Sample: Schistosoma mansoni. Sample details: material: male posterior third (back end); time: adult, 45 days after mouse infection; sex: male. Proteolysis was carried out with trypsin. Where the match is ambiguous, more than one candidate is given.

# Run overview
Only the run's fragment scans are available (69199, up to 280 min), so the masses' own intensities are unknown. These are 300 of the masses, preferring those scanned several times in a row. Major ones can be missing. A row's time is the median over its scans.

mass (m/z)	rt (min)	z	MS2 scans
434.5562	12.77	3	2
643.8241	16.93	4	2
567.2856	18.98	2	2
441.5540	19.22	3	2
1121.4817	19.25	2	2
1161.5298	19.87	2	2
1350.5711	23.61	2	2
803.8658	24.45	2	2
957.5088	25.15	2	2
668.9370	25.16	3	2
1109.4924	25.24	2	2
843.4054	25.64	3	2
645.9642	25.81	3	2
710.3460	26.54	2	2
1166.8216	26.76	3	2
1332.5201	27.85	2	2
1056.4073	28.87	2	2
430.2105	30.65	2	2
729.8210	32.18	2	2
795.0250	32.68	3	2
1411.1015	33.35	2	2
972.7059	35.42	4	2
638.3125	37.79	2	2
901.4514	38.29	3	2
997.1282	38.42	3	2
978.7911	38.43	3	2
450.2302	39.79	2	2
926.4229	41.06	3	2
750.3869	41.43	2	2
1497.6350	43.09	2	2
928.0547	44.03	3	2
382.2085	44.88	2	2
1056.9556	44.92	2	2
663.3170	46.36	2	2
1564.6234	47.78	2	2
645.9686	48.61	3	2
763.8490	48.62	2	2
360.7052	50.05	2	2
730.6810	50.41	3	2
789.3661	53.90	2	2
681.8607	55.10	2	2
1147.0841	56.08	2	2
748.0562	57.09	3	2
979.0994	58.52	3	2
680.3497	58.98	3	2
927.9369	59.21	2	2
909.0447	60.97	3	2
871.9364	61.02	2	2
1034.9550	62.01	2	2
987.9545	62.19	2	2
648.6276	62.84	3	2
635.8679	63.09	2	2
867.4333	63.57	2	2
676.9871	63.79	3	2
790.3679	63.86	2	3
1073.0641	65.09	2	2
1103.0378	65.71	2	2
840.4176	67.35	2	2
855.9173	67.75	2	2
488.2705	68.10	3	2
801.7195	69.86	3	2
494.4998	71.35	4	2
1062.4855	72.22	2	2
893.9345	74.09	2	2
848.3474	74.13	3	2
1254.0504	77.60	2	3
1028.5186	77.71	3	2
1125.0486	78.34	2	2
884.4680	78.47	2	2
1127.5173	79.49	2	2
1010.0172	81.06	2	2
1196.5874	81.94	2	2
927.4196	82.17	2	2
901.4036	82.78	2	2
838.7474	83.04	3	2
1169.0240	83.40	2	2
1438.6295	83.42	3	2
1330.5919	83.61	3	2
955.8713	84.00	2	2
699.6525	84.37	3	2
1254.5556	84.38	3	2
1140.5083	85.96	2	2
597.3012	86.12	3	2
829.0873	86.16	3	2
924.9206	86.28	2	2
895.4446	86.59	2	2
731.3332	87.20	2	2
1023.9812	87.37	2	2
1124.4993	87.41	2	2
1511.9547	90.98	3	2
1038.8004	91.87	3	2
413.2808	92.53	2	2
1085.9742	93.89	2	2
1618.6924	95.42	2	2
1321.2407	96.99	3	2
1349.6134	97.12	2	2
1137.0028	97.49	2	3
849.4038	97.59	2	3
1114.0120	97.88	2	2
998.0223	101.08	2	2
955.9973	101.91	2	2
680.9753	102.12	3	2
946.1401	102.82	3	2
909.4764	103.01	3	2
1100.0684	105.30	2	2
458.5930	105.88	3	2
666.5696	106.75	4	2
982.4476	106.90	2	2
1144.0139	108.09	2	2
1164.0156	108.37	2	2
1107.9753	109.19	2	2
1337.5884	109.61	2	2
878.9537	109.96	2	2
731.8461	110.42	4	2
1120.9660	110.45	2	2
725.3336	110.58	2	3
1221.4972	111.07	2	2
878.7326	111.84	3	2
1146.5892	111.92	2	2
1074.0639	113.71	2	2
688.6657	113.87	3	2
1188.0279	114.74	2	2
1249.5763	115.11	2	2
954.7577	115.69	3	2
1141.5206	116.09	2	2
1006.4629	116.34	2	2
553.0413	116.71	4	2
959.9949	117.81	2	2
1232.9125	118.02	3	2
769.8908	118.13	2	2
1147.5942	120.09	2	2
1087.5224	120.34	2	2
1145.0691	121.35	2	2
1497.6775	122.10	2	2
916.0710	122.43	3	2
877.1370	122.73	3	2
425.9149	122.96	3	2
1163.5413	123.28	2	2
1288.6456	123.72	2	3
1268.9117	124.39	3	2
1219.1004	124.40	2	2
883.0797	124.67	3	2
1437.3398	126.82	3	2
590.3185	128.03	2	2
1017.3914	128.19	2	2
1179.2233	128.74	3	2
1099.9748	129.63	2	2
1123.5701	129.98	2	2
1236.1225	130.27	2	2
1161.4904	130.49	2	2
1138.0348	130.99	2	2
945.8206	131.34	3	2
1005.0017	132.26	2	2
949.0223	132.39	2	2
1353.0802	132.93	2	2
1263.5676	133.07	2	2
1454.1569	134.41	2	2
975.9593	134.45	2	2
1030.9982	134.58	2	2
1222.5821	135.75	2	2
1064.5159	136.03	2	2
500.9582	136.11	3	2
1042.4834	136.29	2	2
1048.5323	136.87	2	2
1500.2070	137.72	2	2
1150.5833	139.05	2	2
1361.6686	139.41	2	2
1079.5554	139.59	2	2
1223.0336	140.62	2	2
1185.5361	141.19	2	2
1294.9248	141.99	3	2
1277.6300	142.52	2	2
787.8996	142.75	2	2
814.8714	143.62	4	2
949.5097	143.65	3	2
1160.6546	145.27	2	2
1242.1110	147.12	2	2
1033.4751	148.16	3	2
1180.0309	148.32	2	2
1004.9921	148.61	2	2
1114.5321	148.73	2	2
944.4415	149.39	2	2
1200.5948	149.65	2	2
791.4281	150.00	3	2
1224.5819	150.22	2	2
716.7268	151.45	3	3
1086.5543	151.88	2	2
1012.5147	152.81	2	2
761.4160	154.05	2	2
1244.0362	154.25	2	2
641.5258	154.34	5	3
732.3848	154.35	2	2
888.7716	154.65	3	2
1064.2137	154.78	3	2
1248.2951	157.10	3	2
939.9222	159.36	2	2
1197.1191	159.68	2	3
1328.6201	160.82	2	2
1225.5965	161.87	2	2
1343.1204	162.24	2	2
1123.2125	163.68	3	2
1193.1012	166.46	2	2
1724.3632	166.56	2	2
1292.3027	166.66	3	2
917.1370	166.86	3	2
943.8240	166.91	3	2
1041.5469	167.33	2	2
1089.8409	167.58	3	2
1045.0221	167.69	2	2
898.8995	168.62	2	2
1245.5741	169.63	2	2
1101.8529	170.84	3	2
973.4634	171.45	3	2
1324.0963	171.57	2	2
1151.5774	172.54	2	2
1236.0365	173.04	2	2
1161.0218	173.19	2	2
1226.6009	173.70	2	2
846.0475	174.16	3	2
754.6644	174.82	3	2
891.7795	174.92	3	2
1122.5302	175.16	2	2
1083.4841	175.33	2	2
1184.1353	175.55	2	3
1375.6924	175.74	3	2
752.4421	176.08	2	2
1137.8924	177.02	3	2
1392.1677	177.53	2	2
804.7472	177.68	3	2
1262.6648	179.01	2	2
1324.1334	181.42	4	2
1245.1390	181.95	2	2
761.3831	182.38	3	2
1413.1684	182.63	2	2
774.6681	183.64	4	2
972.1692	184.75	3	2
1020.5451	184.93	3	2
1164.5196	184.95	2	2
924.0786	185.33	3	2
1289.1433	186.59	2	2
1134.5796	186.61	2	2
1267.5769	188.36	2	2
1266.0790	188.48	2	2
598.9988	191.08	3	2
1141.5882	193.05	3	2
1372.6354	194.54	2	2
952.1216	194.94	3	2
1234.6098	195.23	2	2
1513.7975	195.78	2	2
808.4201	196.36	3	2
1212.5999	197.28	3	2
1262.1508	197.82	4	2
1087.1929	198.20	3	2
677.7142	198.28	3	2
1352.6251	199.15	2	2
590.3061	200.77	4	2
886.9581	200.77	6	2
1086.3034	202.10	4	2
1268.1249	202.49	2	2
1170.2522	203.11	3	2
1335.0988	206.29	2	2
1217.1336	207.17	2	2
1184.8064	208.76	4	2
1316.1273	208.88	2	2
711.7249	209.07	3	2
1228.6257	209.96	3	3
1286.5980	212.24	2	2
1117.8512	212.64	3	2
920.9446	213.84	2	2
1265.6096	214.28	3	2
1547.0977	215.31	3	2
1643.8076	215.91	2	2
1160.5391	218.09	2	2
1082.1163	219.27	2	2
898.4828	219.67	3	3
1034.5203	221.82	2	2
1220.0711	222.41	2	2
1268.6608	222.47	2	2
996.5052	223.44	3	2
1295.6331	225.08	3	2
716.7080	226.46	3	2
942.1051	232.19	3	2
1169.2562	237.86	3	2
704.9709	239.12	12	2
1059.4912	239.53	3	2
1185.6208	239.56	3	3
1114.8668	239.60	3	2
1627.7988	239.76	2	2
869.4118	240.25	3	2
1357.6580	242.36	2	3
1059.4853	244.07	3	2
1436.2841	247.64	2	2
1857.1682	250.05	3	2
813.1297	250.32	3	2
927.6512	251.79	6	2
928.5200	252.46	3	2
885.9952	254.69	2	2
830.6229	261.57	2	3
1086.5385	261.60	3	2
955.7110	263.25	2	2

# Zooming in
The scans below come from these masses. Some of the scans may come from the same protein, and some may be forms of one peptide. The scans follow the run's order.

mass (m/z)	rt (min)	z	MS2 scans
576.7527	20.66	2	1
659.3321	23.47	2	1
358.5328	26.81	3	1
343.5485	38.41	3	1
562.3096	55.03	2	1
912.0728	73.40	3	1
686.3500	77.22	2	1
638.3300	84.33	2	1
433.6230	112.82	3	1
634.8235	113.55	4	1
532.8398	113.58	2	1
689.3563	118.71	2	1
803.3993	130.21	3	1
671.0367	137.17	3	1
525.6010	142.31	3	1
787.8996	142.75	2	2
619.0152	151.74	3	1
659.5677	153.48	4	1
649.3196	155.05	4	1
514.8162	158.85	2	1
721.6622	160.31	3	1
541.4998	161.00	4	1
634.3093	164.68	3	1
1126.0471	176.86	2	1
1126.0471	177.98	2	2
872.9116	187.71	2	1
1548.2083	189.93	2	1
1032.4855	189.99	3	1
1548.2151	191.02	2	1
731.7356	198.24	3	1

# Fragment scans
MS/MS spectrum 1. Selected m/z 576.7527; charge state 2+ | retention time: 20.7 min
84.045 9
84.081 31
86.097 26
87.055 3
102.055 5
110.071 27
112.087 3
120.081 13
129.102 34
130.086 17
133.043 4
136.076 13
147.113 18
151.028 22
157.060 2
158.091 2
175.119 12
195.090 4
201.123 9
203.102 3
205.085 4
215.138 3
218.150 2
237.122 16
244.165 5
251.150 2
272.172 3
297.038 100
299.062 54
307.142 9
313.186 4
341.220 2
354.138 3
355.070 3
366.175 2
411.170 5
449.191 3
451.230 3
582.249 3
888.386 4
Rank 1: TYTDHLDC[+57.0215]K
ID confidence: 0.99
Peaks accounted for: 147.113 [y1 +K], 307.142 [y2 +C[+57.0215]], 888.386 [y7], 366.175 [b6++], 129.102 [y1-H2O], 130.086 [y1-NH3], 237.122 [a2], 354.138 [int TDH], 84.081 [K-NH3 immonium], 86.097 [L/I immonium], 110.071 [H immonium], 133.043 [C(cam) immonium], 136.076 [Y immonium]

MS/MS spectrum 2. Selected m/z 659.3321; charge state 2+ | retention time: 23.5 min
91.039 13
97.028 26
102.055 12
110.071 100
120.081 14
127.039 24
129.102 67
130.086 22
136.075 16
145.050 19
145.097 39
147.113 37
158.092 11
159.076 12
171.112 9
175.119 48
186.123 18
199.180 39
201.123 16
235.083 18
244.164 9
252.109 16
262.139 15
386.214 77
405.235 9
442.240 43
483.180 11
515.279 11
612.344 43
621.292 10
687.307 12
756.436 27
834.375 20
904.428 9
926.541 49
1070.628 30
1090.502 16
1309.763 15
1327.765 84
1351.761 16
Rank 1: LIGEGEDKVNDK selected as M+1
ID confidence: 0.70
Peaks accounted for: 147.113 [y1 +K], 262.139 [y2 +D], 904.428 [y8], 1090.502 [y10 +GE], 129.102 [y1-H2O], 130.086 [y1-NH3], 199.180 [a2], 102.055 [E immonium]

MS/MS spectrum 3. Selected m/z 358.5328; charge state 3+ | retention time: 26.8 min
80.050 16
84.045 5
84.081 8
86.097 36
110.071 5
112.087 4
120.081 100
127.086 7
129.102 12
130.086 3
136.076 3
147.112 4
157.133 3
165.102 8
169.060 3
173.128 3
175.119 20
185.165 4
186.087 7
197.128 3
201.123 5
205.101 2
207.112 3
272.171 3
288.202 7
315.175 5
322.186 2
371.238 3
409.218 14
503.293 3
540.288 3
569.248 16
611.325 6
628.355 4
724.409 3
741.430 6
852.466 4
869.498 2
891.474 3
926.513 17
Rank 1: FGQLAERPR
ID confidence: 0.99
Peaks accounted for: 175.119 [y1 +R], 272.171 [y2 +P], 628.355 [y5 +AER], 741.430 [y6 +L], 869.498 [y7 +Q], 926.513 [y8 +G], 205.101 [b2 +FG], 540.288 [y4-NH3], 611.325 [y5-NH3], 724.409 [y6-NH3], 852.466 [y7-NH3], 186.087 [int GQ], 84.045 [E-H2O immonium], 86.097 [L/I immonium], 112.087 [R-NH3 immonium], 120.081 [F immonium]

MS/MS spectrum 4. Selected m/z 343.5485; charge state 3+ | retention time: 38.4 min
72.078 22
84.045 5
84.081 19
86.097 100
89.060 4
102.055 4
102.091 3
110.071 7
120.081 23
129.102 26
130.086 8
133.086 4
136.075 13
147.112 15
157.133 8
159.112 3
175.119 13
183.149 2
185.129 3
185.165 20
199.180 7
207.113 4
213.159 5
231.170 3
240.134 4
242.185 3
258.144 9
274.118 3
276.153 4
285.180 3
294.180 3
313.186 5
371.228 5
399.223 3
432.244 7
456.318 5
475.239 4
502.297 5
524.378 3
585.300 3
Rank 1: LKEILGVEK
ID confidence: 0.99
Peaks accounted for: 147.112 [y1 +K], 276.153 [y2 +E], 432.244 [y4 +GV], 242.185 [b2 +LK], 371.228 [b3 +E], 129.102 [y1-H2O], 130.086 [y1-NH3], 258.144 [y2-H2O], 399.223 [int LGVE], 84.045 [E-H2O immonium], 84.081 [K-NH3 immonium], 86.097 [L/I immonium], 102.055 [E immonium]

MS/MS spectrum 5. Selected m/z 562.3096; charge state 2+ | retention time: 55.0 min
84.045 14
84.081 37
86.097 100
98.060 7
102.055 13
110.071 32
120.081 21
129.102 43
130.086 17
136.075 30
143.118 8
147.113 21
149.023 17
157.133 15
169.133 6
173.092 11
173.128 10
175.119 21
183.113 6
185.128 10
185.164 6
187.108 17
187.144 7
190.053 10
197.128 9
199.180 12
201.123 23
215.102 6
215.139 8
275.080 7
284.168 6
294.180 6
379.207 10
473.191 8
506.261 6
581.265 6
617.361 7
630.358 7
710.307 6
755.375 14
Rank 1: ALVDIADAAHK
ID confidence: 0.65
Peaks accounted for: 147.113 [y1 +K], 284.168 [y2 +H], 185.128 [b2 +AL], 129.102 [y1-H2O], 130.086 [y1-NH3], 157.133 [a2], 84.081 [K-NH3 immonium], 86.097 [L/I immonium], 110.071 [H immonium]

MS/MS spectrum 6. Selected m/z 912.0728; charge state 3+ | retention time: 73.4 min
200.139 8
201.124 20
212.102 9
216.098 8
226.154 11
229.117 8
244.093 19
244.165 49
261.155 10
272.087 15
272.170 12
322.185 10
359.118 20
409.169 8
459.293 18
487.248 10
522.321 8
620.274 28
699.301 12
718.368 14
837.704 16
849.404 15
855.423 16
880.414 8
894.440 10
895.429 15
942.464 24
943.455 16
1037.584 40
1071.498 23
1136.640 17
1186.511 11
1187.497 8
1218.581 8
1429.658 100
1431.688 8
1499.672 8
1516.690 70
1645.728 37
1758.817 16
Rank 1: DSSSQDENLLESPNFESHSGDSKPK
ID confidence: 0.90
Peaks accounted for: 244.165 [y2 +PK], 459.293 [y4 +SK], 718.368 [y7 +SGD], 855.423 [y8 +H], 942.464 [y9 +S], 1071.498 [y10 +E], 1218.581 [y11 +F], 1429.658 [y13 +PN], 1516.690 [y14 +S], 1645.728 [y15 +E], 1758.817 [y16 +L], 226.154 [y2-H2O], 1499.672 [y14-NH3], 272.087 [b3-H2O], 359.118 [b4-H2O], 212.102 [int PN], 216.098 [int SQ], 244.093 [int QD]

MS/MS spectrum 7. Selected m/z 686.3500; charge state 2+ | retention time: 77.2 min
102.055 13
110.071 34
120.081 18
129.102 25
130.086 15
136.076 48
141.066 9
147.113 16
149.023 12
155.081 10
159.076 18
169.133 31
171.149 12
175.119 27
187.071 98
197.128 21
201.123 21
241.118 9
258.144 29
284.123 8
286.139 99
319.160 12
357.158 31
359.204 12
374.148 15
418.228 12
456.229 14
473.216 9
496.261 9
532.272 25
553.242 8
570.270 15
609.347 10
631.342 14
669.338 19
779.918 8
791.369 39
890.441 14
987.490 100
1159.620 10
Rank 1: GEVVPVC[+57.0215]VNVGDK
ID confidence: 0.99
Peaks accounted for: 147.113 [y1 +K], 319.160 [y3 +GD], 418.228 [y4 +V], 532.272 [y5 +N], 631.342 [y6 +V], 791.369 [y7 +C[+57.0215]], 890.441 [y8 +V], 987.490 [y9 +P], 187.071 [b2 +GE], 286.139 [b3 +V], 129.102 [y1-H2O], 130.086 [y1-NH3], 159.076 [a2], 258.144 [a3], 169.133 [int VP-CO], 197.128 [int VP], 357.158 [int PVC[+57.0215]], 374.148 [int C[+57.0215]VN], 456.229 [int VPVC[+57.0215]], 473.216 [int VC[+57.0215]VN], 570.270 [int PVC[+57.0215]VN], 669.338 [int PVC[+57.0215]VNV], 102.055 [E immonium]

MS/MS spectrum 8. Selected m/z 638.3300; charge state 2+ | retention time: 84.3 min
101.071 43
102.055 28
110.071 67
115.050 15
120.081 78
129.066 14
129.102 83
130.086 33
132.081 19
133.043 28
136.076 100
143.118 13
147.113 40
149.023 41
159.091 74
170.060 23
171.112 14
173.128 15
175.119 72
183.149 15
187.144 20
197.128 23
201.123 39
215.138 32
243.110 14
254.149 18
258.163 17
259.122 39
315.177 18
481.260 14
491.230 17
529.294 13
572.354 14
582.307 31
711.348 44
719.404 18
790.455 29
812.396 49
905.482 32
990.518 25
Rank 1: GGQQDAFNLGIR
ID confidence: 0.90
Peaks accounted for: 175.119 [y1 +R], 572.354 [y5], 790.455 [y7 +AF], 905.482 [y8 +D], 115.050 [b2 +GG], 243.110 [b3 +Q], 101.071 [Q immonium], 120.081 [F immonium]

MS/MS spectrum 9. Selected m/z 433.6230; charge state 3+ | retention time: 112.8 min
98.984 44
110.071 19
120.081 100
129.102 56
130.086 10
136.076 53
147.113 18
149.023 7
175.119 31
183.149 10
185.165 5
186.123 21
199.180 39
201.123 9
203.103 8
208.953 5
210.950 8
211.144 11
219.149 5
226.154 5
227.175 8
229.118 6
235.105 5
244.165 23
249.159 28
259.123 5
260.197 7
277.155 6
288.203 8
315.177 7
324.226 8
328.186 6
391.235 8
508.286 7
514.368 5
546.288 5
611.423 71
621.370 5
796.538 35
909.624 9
Rank 1: IIYLGKPLLLR
ID confidence: 0.99
Peaks accounted for: 175.119 [y1 +R], 288.203 [y2 +L], 514.368 [y4 +LL], 611.423 [y5 +P], 796.538 [y7 +GK], 909.624 [y8 +L], 227.175 [b2 +II], 199.180 [a2], 324.226 [int PLL], 136.076 [Y immonium]

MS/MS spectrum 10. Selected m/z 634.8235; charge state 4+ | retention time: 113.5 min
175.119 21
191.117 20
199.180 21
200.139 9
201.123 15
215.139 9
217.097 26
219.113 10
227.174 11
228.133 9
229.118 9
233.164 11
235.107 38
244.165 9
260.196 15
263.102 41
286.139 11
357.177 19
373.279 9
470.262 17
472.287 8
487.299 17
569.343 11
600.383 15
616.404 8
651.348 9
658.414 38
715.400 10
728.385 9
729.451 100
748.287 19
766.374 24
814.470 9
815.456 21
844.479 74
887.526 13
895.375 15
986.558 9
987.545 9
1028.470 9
Rank 1: C[+57.0215]HHNAQFLNLSDITAVDIPSRK
ID confidence: 0.90
Peaks accounted for: 487.299 [y4], 600.383 [y5 +I], 715.400 [y6 +D], 814.470 [y7 +V], 986.558 [y9 +TA], 651.348 [y12++ +SDI], 748.287 [b6], 895.375 [b7 +F], 470.262 [y4-NH3]

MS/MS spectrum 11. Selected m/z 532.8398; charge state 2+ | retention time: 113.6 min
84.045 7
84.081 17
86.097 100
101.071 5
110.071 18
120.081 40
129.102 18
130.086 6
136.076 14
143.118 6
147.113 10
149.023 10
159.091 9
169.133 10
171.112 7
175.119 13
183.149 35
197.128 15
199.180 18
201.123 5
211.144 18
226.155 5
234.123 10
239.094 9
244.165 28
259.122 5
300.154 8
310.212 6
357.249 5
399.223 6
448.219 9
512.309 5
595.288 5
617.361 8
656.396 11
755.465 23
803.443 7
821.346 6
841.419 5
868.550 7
Rank 1: VPIVGLELPK
ID confidence: 0.99
Peaks accounted for: 147.113 [y1 +K], 244.165 [y2 +P], 357.249 [y3 +L], 656.396 [y6 +GLE], 755.465 [y7 +V], 868.550 [y8 +I], 197.128 [b2 +VP], 310.212 [b3 +I], 129.102 [y1-H2O], 130.086 [y1-NH3], 226.155 [y2-H2O], 169.133 [a2], 143.118 [int GL-CO], 171.112 [int GL], 183.149 [int PI-CO], 211.144 [int PI], 300.154 [int GLE], 399.223 [int VGLE], 84.045 [E-H2O immonium], 84.081 [K-NH3 immonium], 86.097 [L/I immonium]

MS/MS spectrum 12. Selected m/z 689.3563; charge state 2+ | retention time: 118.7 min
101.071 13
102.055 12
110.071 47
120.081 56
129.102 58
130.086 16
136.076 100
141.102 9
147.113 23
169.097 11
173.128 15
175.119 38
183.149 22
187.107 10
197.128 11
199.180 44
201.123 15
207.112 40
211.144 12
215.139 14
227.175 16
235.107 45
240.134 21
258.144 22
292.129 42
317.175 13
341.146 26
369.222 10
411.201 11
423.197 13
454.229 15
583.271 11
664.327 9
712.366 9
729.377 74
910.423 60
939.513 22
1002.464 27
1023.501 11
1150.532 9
Rank 1: YAGFPIPNELEK
ID confidence: 0.90
Peaks accounted for: 147.113 [y1 +K], 729.377 [y6], 939.513 [y8 +PI], 235.107 [b2 +YA], 292.129 [b3 +G], 129.102 [y1-H2O], 130.086 [y1-NH3], 258.144 [y2-H2O], 207.112 [a2], 183.149 [int PI-CO], 211.144 [int PI], 341.146 [int PNE], 454.229 [int IPNE], 583.271 [int PNELE], 102.055 [E immonium], 120.081 [F immonium], 136.076 [Y immonium]

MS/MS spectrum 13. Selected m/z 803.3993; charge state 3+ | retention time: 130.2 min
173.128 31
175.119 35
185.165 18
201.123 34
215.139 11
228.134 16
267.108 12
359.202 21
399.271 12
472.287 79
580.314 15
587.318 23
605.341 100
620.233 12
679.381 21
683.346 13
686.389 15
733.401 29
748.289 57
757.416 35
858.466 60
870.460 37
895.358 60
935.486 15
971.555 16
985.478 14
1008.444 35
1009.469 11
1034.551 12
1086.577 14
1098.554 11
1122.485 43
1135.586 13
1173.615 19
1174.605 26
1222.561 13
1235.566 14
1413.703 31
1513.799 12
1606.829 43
Against scan 10, this peptide measures about 128.09 Da lighter. Shared peaks include that scan's b6 and b7. Moved by the same mass: that scan's y4 to 359.202 (y3 here), y5 to 472.287 (y4 here), y6 to 587.318 (y5 here), y7 to 686.389 (y6 here), y9 to 858.466 (y8 here).
Rank 1: C[+57.0215]HHNAQFLNLSDITAVDIPSR
ID confidence: 0.99
Peaks accounted for: 175.119 [y1 +R], 359.202 [y3 +PS], 472.287 [y4 +I], 587.318 [y5 +D], 686.389 [y6 +V], 757.416 [y7 +A], 858.466 [y8 +T], 971.555 [y9 +I], 1086.577 [y10 +D], 1173.615 [y11 +S], 1513.799 [y14 +LNL], 620.233 [b5], 748.289 [b6 +Q], 895.358 [b7 +F], 1008.444 [b8 +L], 1122.485 [b9 +N], 1235.566 [b10 +L], 228.134 [y4-NH3++], 173.128 [int LS-CO], 201.123 [int LS], 215.139 [int IT]

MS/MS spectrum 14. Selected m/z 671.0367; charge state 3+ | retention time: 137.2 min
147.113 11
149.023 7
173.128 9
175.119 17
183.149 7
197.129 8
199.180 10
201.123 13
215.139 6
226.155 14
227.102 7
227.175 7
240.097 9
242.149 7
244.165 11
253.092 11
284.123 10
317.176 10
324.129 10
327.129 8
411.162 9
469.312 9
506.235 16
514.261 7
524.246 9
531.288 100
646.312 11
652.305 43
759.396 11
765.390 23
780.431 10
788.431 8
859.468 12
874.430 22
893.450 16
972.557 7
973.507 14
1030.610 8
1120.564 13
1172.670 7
Rank 1: LIC[+57.0215]TSGVIELLFGNISFK
ID confidence: 0.35
Peaks accounted for: 147.113 [y1 +K], 227.175 [b2 +LI], 973.507 [b9], 199.180 [a2]
Probable second peptide in the scan: DHASIQIQFVDLDPTTGR/3 at m/z 671.67, with 175.119 [y1], 253.092 [b2], 324.129 [b3], 411.162 [b4], 524.246 [b5], 531.288 [y5], 646.312 [y6], 652.305 [b6], 759.396 [y7], 765.390 [b7], 874.430 [y8], 893.450 [b8], 1120.564 [y10]

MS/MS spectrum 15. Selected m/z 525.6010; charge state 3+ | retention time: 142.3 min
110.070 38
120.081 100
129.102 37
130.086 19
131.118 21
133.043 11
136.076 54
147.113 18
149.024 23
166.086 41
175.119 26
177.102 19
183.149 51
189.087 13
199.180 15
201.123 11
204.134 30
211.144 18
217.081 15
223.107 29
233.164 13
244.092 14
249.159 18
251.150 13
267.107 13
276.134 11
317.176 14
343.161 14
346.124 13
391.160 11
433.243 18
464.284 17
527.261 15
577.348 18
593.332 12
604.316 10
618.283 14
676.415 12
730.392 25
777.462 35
Rank 1: IC[+57.0215]SEELLHEFLGK
ID confidence: 0.90
Peaks accounted for: 147.113 [y1 +K], 204.134 [y2 +G], 464.284 [y4 +FL], 593.332 [y5 +E], 730.392 [y6 +H], 129.102 [y1-H2O], 130.086 [y1-NH3], 346.124 [int SEE], 527.261 [int LHEF], 110.070 [H immonium], 120.081 [F immonium], 133.043 [C(cam) immonium]

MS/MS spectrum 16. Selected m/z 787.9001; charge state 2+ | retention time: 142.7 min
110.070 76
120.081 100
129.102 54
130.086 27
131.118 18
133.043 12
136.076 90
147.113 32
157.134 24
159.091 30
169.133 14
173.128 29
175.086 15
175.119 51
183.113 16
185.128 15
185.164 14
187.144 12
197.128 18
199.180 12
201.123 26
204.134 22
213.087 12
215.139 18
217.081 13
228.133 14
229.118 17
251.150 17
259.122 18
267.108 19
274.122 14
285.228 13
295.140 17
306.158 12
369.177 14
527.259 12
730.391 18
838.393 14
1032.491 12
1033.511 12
The same neutral mass as scan 15, at another charge and at about the same time. Shared peaks include that scan's y1, y2 and y6.
Rank 1: IC[+57.0215]SEELLHEFLGK
ID confidence: 0.90
Peaks accounted for: 147.113 [y1 +K], 204.134 [y2 +G], 730.391 [y6], 274.122 [b2 +IC[+57.0215]], 129.102 [y1-H2O], 130.086 [y1-NH3], 527.259 [int LHEF], 110.070 [H immonium], 120.081 [F immonium], 133.043 [C(cam) immonium]

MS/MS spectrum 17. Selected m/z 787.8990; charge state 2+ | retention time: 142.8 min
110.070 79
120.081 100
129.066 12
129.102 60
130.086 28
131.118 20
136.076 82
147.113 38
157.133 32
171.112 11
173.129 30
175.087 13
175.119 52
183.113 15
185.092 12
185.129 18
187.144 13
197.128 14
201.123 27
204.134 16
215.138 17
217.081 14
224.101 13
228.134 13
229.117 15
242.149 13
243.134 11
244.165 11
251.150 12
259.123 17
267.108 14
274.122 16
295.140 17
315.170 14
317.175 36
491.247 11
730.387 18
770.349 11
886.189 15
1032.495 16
The same precursor as scan 16 and at about the same time. Recurring here: that scan's b2, y1, y2 and y6.
Rank 1: IC[+57.0215]SEELLHEFLGK
ID confidence: 0.90
Peaks accounted for: 147.113 [y1 +K], 204.134 [y2 +G], 730.387 [y6], 274.122 [b2 +IC[+57.0215]], 129.102 [y1-H2O], 130.086 [y1-NH3], 110.070 [H immonium], 120.081 [F immonium]

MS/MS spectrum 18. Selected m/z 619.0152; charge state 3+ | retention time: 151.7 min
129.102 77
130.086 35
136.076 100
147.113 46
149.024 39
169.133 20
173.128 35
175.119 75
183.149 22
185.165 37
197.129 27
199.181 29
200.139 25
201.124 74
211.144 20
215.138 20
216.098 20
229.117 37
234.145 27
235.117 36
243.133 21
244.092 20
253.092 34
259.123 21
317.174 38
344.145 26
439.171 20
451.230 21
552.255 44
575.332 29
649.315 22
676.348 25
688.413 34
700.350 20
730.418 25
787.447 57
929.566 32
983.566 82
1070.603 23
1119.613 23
Rank 1: VPQHILVNYLDDLVSK selected as M+2
ID confidence: 0.85
Peaks accounted for: 147.113 [y1 +K], 234.145 [y2 +S], 676.348 [y6], 197.129 [b2 +VP], 575.332 [b5 +QHI], 688.413 [b6 +L], 129.102 [y1-H2O], 130.086 [y1-NH3], 215.138 [y4-NH3++], 169.133 [a2], 344.145 [int LDD], 136.076 [Y immonium]

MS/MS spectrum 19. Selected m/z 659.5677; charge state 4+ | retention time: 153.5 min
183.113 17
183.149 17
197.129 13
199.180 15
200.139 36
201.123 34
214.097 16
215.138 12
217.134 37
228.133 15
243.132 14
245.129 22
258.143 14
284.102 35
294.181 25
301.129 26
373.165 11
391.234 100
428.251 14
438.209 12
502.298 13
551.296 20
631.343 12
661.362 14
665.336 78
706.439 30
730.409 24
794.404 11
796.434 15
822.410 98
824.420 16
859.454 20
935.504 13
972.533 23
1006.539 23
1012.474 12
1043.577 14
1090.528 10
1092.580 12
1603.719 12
Rank 1: SLWNISDSYSQHLNDHSFIPFK
ID confidence: 0.60
Peaks accounted for: 294.181 [y2 +FK], 391.234 [y3 +P], 201.123 [b2 +SL], 183.113 [b2-H2O]

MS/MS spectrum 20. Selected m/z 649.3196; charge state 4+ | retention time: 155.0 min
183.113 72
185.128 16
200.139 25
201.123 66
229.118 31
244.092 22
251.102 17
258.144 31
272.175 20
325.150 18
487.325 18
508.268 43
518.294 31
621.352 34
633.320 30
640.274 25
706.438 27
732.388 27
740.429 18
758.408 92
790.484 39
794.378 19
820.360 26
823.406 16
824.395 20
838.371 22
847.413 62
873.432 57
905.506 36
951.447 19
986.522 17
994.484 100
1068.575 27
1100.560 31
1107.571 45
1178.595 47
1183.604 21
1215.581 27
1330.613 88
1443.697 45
Rank 1: SIPLHSNDSSLIDDNLDHLWFR
ID confidence: 0.99
Peaks accounted for: 508.268 [y3 +WFR], 621.352 [y4 +L], 758.408 [y5 +H], 873.432 [y6 +D], 986.522 [y7 +L], 1100.560 [y8 +N], 1215.581 [y9 +D], 1330.613 [y10 +D], 1443.697 [y11 +I], 201.123 [b2 +SI], 951.447 [b9], 183.113 [b2-H2O], 229.118 [int ID]

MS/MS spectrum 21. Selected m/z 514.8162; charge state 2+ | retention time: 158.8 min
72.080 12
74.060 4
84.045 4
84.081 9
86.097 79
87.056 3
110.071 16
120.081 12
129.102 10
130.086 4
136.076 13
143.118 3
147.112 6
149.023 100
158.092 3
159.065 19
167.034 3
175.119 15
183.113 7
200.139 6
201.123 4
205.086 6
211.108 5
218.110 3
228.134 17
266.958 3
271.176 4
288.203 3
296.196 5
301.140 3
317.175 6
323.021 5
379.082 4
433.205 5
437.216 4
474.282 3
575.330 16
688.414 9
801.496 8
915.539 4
Rank 1: LNLLTWLR
ID confidence: 0.99
Peaks accounted for: 175.119 [y1 +R], 288.203 [y2 +L], 474.282 [y3 +W], 575.330 [y4 +T], 688.414 [y5 +L], 801.496 [y6 +L], 915.539 [y7 +N], 228.134 [b2 +LN], 158.092 [y1-NH3], 271.176 [y2-NH3], 211.108 [b2-NH3], 200.139 [a2], 74.060 [T immonium], 86.097 [L/I immonium], 87.056 [N immonium]

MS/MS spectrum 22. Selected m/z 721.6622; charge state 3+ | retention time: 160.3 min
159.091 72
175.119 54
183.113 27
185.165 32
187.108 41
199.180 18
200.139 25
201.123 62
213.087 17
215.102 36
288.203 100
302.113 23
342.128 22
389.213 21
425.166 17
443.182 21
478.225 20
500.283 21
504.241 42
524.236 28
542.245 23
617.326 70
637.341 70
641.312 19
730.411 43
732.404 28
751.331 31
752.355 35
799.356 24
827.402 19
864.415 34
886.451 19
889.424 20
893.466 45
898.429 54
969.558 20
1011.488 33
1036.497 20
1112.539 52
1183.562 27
Rank 1: EVWDMYGVFFHDHPDLR
ID confidence: 0.99
Peaks accounted for: 175.119 [y1 +R], 288.203 [y2 +L], 500.283 [y4 +PD], 637.341 [y5 +H], 889.424 [y7 +HD], 1036.497 [y8 +F], 1183.562 [y9 +F], 201.123 [a2], 159.091 [W immonium]
Probable second peptide in the scan: VPDETVWAVGSQYILDNQK/3 at m/z 721.37, with 389.213 [y3], 504.241 [y4], 542.245 [b5], 617.326 [y5], 641.312 [b6], 730.411 [y6], 893.466 [y7], 898.429 [b8]

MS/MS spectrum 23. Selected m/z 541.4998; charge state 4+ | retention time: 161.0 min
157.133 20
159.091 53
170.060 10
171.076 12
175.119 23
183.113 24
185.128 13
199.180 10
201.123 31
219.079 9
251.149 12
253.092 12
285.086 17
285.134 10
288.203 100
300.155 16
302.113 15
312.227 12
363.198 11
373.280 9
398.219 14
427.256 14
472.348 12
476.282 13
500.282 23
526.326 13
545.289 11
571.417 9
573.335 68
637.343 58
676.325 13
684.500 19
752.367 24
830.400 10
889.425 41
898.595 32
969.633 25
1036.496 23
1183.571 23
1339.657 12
Same neutral mass as scan 22, at another charge. Shared peaks include scan 22's y1, y2, y4, y5, y7, y8 and y9.
Rank 1: EVWDMYGVFFHDHPDLR
ID confidence: 0.99
Peaks accounted for: 175.119 [y1 +R], 288.203 [y2 +L], 500.282 [y4 +PD], 637.343 [y5 +H], 752.367 [y6 +D], 889.425 [y7 +H], 1036.496 [y8 +F], 1183.571 [y9 +F], 1339.657 [y11 +GV], 201.123 [a2], 253.092 [int HD], 285.134 [int FH], 302.113 [int WD], 159.091 [W immonium]

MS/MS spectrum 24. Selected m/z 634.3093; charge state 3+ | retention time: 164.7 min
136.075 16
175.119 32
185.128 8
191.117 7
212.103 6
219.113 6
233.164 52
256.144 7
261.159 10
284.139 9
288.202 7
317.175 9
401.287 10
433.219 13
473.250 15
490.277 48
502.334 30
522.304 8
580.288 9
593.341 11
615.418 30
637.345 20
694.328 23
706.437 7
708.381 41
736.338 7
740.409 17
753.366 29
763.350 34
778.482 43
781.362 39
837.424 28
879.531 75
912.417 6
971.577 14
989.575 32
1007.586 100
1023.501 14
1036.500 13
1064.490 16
Rank 1: RFEFNSPWEAFPAFR
ID confidence: 0.99
Peaks accounted for: 175.119 [y1 +R], 490.277 [y4 +PAF], 637.345 [y5 +F], 708.381 [y6 +A], 837.424 [y7 +E], 1023.501 [y8 +W], 433.219 [b3 +RFE], 580.288 [b4 +F], 694.328 [b5 +N], 781.362 [b6 +S], 1064.490 [b8 +PW], 473.250 [y4-NH3], 763.350 [b6-H2O], 753.366 [a6], 1036.500 [a8]
Probable second peptide in the scan: FIQTYLTLLR/2 at m/z 634.37, with 261.159 [b2], 288.202 [y2], 401.287 [y3], 502.334 [y4], 615.418 [y5], 778.482 [y6], 879.531 [y7], 1007.586 [y8]

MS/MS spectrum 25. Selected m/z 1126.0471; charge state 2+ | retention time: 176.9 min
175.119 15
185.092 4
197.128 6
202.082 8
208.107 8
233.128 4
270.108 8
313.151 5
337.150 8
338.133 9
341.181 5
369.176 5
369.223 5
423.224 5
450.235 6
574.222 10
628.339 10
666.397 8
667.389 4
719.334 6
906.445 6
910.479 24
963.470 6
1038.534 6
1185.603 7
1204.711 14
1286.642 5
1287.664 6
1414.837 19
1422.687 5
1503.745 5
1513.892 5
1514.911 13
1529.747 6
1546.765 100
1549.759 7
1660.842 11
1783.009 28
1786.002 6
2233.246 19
Rank 1: ENSNFLPYTFQPSQFYLR
ID confidence: 0.90
Peaks accounted for: 175.119 [y1 +R], 910.479 [y7], 1038.534 [y8 +Q], 1185.603 [y9 +F], 1286.642 [y10 +T], 1546.765 [y12 +PY], 1529.747 [y12-NH3], 574.222 [b5-H2O], 313.151 [int QPS]

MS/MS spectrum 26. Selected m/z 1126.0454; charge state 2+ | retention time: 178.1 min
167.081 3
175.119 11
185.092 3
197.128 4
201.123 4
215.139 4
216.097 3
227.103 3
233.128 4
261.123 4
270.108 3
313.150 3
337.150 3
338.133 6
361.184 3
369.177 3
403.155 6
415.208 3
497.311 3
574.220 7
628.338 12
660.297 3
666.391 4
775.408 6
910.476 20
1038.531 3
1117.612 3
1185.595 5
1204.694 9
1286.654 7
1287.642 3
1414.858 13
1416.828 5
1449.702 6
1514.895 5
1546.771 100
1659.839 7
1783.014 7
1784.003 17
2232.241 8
The same precursor as scan 25. The peaks in common include scan 25's y1, y7, y8, y9, y10 and y12.
Rank 1: ENSNFLPYTFQPSQFYLR
ID confidence: 0.90
Peaks accounted for: 175.119 [y1 +R], 910.476 [y7], 1038.531 [y8 +Q], 1185.595 [y9 +F], 1286.654 [y10 +T], 1449.702 [y11 +Y], 1546.771 [y12 +P], 1659.839 [y13 +L], 574.220 [b5-H2O], 216.097 [a2], 167.081 [int PS-H2O], 185.092 [int PS], 233.128 [int PY-CO], 261.123 [int PY], 313.150 [int QPS]

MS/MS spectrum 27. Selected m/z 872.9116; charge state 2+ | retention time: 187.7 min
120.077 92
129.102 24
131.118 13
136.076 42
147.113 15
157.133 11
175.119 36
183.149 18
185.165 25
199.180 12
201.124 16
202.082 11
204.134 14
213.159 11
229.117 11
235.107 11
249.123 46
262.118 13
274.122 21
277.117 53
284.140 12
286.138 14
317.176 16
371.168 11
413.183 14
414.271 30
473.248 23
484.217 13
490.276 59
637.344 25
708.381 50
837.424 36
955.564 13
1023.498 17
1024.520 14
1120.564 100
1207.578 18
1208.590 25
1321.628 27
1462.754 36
Against scan 24, this peptide measures about 156.10 Da lighter. Recurring here: that scan's y1, y4, y5, y6, y7 and y8. Moved by the same mass: that scan's b3 to 277.117 (b2 here).
Rank 1: FEFNSPWEAFPAFR
ID confidence: 0.99
Peaks accounted for: 175.119 [y1 +R], 490.276 [y4 +PAF], 637.344 [y5 +F], 708.381 [y6 +A], 837.424 [y7 +E], 1023.498 [y8 +W], 1120.564 [y9 +P], 1207.578 [y10 +S], 1321.628 [y11 +N], 277.117 [b2 +FE], 473.248 [y4-NH3], 249.123 [a2], 202.082 [int NS], 262.118 [int FN], 284.140 [int PW], 371.168 [int SPW], 413.183 [int PWE], 484.217 [int PWEA], 1208.590 [y10 13C]

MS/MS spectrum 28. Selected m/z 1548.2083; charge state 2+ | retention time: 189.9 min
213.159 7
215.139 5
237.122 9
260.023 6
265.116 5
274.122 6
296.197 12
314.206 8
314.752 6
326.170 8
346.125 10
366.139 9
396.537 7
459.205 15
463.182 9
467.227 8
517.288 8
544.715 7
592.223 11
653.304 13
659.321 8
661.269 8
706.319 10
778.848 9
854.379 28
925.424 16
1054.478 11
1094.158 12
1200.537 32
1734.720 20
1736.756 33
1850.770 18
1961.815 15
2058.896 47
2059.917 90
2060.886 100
Rank 1: VLTYTDELTPIDSSC[+57.0215]SIFQASNWYER
ID confidence: 0.90
Peaks accounted for: 467.227 [y3 +YER], 653.304 [y4 +W], 854.379 [y6 +SN], 925.424 [y7 +A], 1200.537 [y9 +FQ], 1734.720 [y14], 2059.917 [y17 +PID], 213.159 [b2 +VL], 314.206 [b3 +T], 296.197 [b3-H2O], 326.170 [int PID], 346.125 [int TDE], 459.205 [int TDEL]

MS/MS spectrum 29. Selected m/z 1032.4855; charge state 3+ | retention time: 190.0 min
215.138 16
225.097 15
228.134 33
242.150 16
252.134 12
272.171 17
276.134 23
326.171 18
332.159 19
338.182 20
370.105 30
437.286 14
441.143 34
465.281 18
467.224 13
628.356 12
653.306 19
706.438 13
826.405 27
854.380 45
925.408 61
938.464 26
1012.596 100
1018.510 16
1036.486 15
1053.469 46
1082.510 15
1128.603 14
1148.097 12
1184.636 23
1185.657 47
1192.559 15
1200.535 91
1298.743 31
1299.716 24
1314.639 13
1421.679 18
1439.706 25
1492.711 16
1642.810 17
Same neutral mass as scan 28, at another charge and at about the same time. Recurring here: scan 28's y3, y4, y6, y7 and y9.
Rank 1: VLTYTDELTPIDSSC[+57.0215]SIFQASNWYER
ID confidence: 0.60
Peaks accounted for: 467.224 [y3 +YER], 653.306 [y4 +W], 854.380 [y6 +SN], 925.408 [y7 +A], 1053.469 [y8 +Q], 1200.535 [y9 +F], 1018.510 [b9-H2O], 326.171 [int PID]

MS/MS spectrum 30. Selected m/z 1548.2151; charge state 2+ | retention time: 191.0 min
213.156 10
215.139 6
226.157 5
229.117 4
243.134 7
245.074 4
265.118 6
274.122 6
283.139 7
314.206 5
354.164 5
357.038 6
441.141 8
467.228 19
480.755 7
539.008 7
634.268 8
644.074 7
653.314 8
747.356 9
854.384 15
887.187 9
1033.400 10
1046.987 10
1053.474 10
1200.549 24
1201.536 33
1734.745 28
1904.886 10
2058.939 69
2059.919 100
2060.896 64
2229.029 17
Same precursor as scan 28. The peaks in common include that scan's b2, b3, y3, y4, y6, y9, y14 and y17.
Rank 1: VLTYTDELTPIDSSC[+57.0215]SIFQASNWYER
ID confidence: 0.90
Peaks accounted for: 467.228 [y3 +YER], 653.314 [y4 +W], 854.384 [y6 +SN], 1053.474 [y8 +QA], 1200.549 [y9 +F], 1734.745 [y14], 2059.919 [y17 +PID], 213.156 [b2 +VL], 314.206 [b3 +T], 215.139 [int LT], 229.117 [int ID], 243.134 [int EL], 265.118 [int TY]

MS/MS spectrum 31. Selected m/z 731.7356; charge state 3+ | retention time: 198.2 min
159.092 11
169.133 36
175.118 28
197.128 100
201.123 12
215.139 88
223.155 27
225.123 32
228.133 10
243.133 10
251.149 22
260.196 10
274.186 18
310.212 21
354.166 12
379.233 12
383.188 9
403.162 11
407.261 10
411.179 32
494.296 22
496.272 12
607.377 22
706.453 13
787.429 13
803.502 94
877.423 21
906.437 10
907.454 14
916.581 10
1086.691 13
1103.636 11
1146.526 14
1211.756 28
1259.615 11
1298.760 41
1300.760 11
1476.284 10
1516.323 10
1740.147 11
Rank 1: ELEIC[+57.0215]IHPDGIIPVLSFLK
ID confidence: 0.99
Peaks accounted for: 260.196 [y2 +LK], 407.261 [y3 +F], 494.296 [y4 +S], 607.377 [y5 +L], 706.453 [y6 +V], 803.502 [y7 +P], 916.581 [y8 +I], 1086.691 [y10 +GI], 1298.760 [y12 +PD], 243.133 [b2 +EL], 225.123 [b2-H2O], 354.166 [b3-H2O], 877.423 [b7-H2O], 1146.526 [b10-H2O], 1259.615 [b11-H2O], 215.139 [a2], 169.133 [int PV-CO], 197.128 [int PV], 201.123 [int LS], 223.155 [int IH-CO], 251.149 [int IH], 310.212 [int IPV], 383.188 [int PDGI], 403.162 [int EIC[+57.0215]], 411.179 [int C[+57.0215]IH], 496.272 [int PDGII]

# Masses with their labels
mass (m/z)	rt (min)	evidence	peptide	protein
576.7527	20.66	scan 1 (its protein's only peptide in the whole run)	TYTDHLDC[+57.0215]K	Proteasome assembly chaperone 2 (G4V7G3) (rests on one peptide)
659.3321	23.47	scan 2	LIGEGEDKVNDK selected as M+1 (uncertain)	Pol polyprotein (Q6IFU1), if the peptide is right
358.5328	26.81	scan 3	FGQLAERPR	Pol polyprotein (Q6IFU1)
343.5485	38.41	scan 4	LKEILGVEK	2-phosphoxylose phosphatase 1 (A0A3Q0KN94)
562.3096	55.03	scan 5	ALVDIADAAHK (uncertain)	Putative importin-beta 3 (A0A3Q0KE26), if the peptide is right
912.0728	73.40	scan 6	DSSSQDENLLESPNFESHSGDSKPK	NADH dehydrogenase [ubiquinone] iron-sulfur protein 3, mitochondrial (A0A3Q0KJ51)
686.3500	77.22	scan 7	GEVVPVC[+57.0215]VNVGDK	10 kDa heat shock protein, mitochondrial (G4VML2)
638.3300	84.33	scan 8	GGQQDAFNLGIR	2-phosphoxylose phosphatase 1 (A0A3Q0KN94)
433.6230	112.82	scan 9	IIYLGKPLLLR	2-phosphoxylose phosphatase 1 (A0A3Q0KN94)
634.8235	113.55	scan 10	C[+57.0215]HHNAQFLNLSDITAVDIPSRK	NADH dehydrogenase [ubiquinone] iron-sulfur protein 3, mitochondrial (A0A3Q0KJ51)
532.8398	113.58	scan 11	VPIVGLELPK	Pol polyprotein (Q6IFU1)
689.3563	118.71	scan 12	YAGFPIPNELEK	2-phosphoxylose phosphatase 1 (A0A3Q0KN94)
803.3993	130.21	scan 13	C[+57.0215]HHNAQFLNLSDITAVDIPSR	NADH dehydrogenase [ubiquinone] iron-sulfur protein 3, mitochondrial (A0A3Q0KJ51)
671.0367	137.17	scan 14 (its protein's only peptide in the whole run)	LIC[+57.0215]TSGVIELLFGNISFK (only a guess)	Ig-like domain-containing protein (A0A5K4F3I8), if the peptide is right (rests on one peptide)
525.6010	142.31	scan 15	IC[+57.0215]SEELLHEFLGK	2-phosphoxylose phosphatase 1 (A0A3Q0KN94)
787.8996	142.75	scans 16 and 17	IC[+57.0215]SEELLHEFLGK	2-phosphoxylose phosphatase 1 (A0A3Q0KN94)
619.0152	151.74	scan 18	VPQHILVNYLDDLVSK selected as M+2	Putative importin-beta 3 (A0A3Q0KE26)
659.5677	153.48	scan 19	SLWNISDSYSQHLNDHSFIPFK (uncertain)	2-phosphoxylose phosphatase 1 (A0A3Q0KN94), if the peptide is right
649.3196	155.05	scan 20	SIPLHSNDSSLIDDNLDHLWFR	2-phosphoxylose phosphatase 1 (A0A3Q0KN94)
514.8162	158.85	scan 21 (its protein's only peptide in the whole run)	LNLLTWLR	Very-long-chain (3R)-3-hydroxyacyl-CoA dehydratase (Q15ES5) (rests on one peptide)
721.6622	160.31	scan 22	EVWDMYGVFFHDHPDLR	NADH dehydrogenase [ubiquinone] iron-sulfur protein 3, mitochondrial (A0A3Q0KJ51)
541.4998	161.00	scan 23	EVWDMYGVFFHDHPDLR	NADH dehydrogenase [ubiquinone] iron-sulfur protein 3, mitochondrial (A0A3Q0KJ51)
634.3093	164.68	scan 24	RFEFNSPWEAFPAFR	NADH dehydrogenase [ubiquinone] iron-sulfur protein 3, mitochondrial (A0A3Q0KJ51)
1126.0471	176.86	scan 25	ENSNFLPYTFQPSQFYLR	2-phosphoxylose phosphatase 1 (A0A3Q0KN94)
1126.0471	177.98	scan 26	ENSNFLPYTFQPSQFYLR	2-phosphoxylose phosphatase 1 (A0A3Q0KN94)
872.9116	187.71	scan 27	FEFNSPWEAFPAFR	NADH dehydrogenase [ubiquinone] iron-sulfur protein 3, mitochondrial (A0A3Q0KJ51)
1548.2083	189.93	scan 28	VLTYTDELTPIDSSC[+57.0215]SIFQASNWYER	NADH dehydrogenase [ubiquinone] iron-sulfur protein 3, mitochondrial (A0A3Q0KJ51)
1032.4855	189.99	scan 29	VLTYTDELTPIDSSC[+57.0215]SIFQASNWYER (uncertain)	NADH dehydrogenase [ubiquinone] iron-sulfur protein 3, mitochondrial (A0A3Q0KJ51), if the peptide is right
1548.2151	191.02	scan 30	VLTYTDELTPIDSSC[+57.0215]SIFQASNWYER	NADH dehydrogenase [ubiquinone] iron-sulfur protein 3, mitochondrial (A0A3Q0KJ51)
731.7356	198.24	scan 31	ELEIC[+57.0215]IHPDGIIPVLSFLK	NADH dehydrogenase [ubiquinone] iron-sulfur protein 3, mitochondrial (A0A3Q0KJ51)

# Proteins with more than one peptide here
- Scans 3 and 11: 2 peptides of Pol polyprotein (Q6IFU1). These scans cover residues 82-91 and 270-278 of its 1680 residues. Scan 2 may belong here too.
- Scans 4, 8, 9, 12, 15, 16, 17, 20, 25 and 26: 7 peptides of 2-phosphoxylose phosphatase 1 (A0A3Q0KN94). These scans cover residues 86-97, 104-121, 196-204, 232-243, 251-263 and 355-387 of its 423 residues. Scan 19 may belong here too.
- Scans 6, 10, 13, 22, 23, 24, 27, 28, 30 and 31: 8 peptides of NADH dehydrogenase [ubiquinone] iron-sulfur protein 3, mitochondrial (A0A3Q0KJ51). These scans cover residues 74-114, 134-176 and 223-262 of its 266 residues. Scan 29 may belong here too.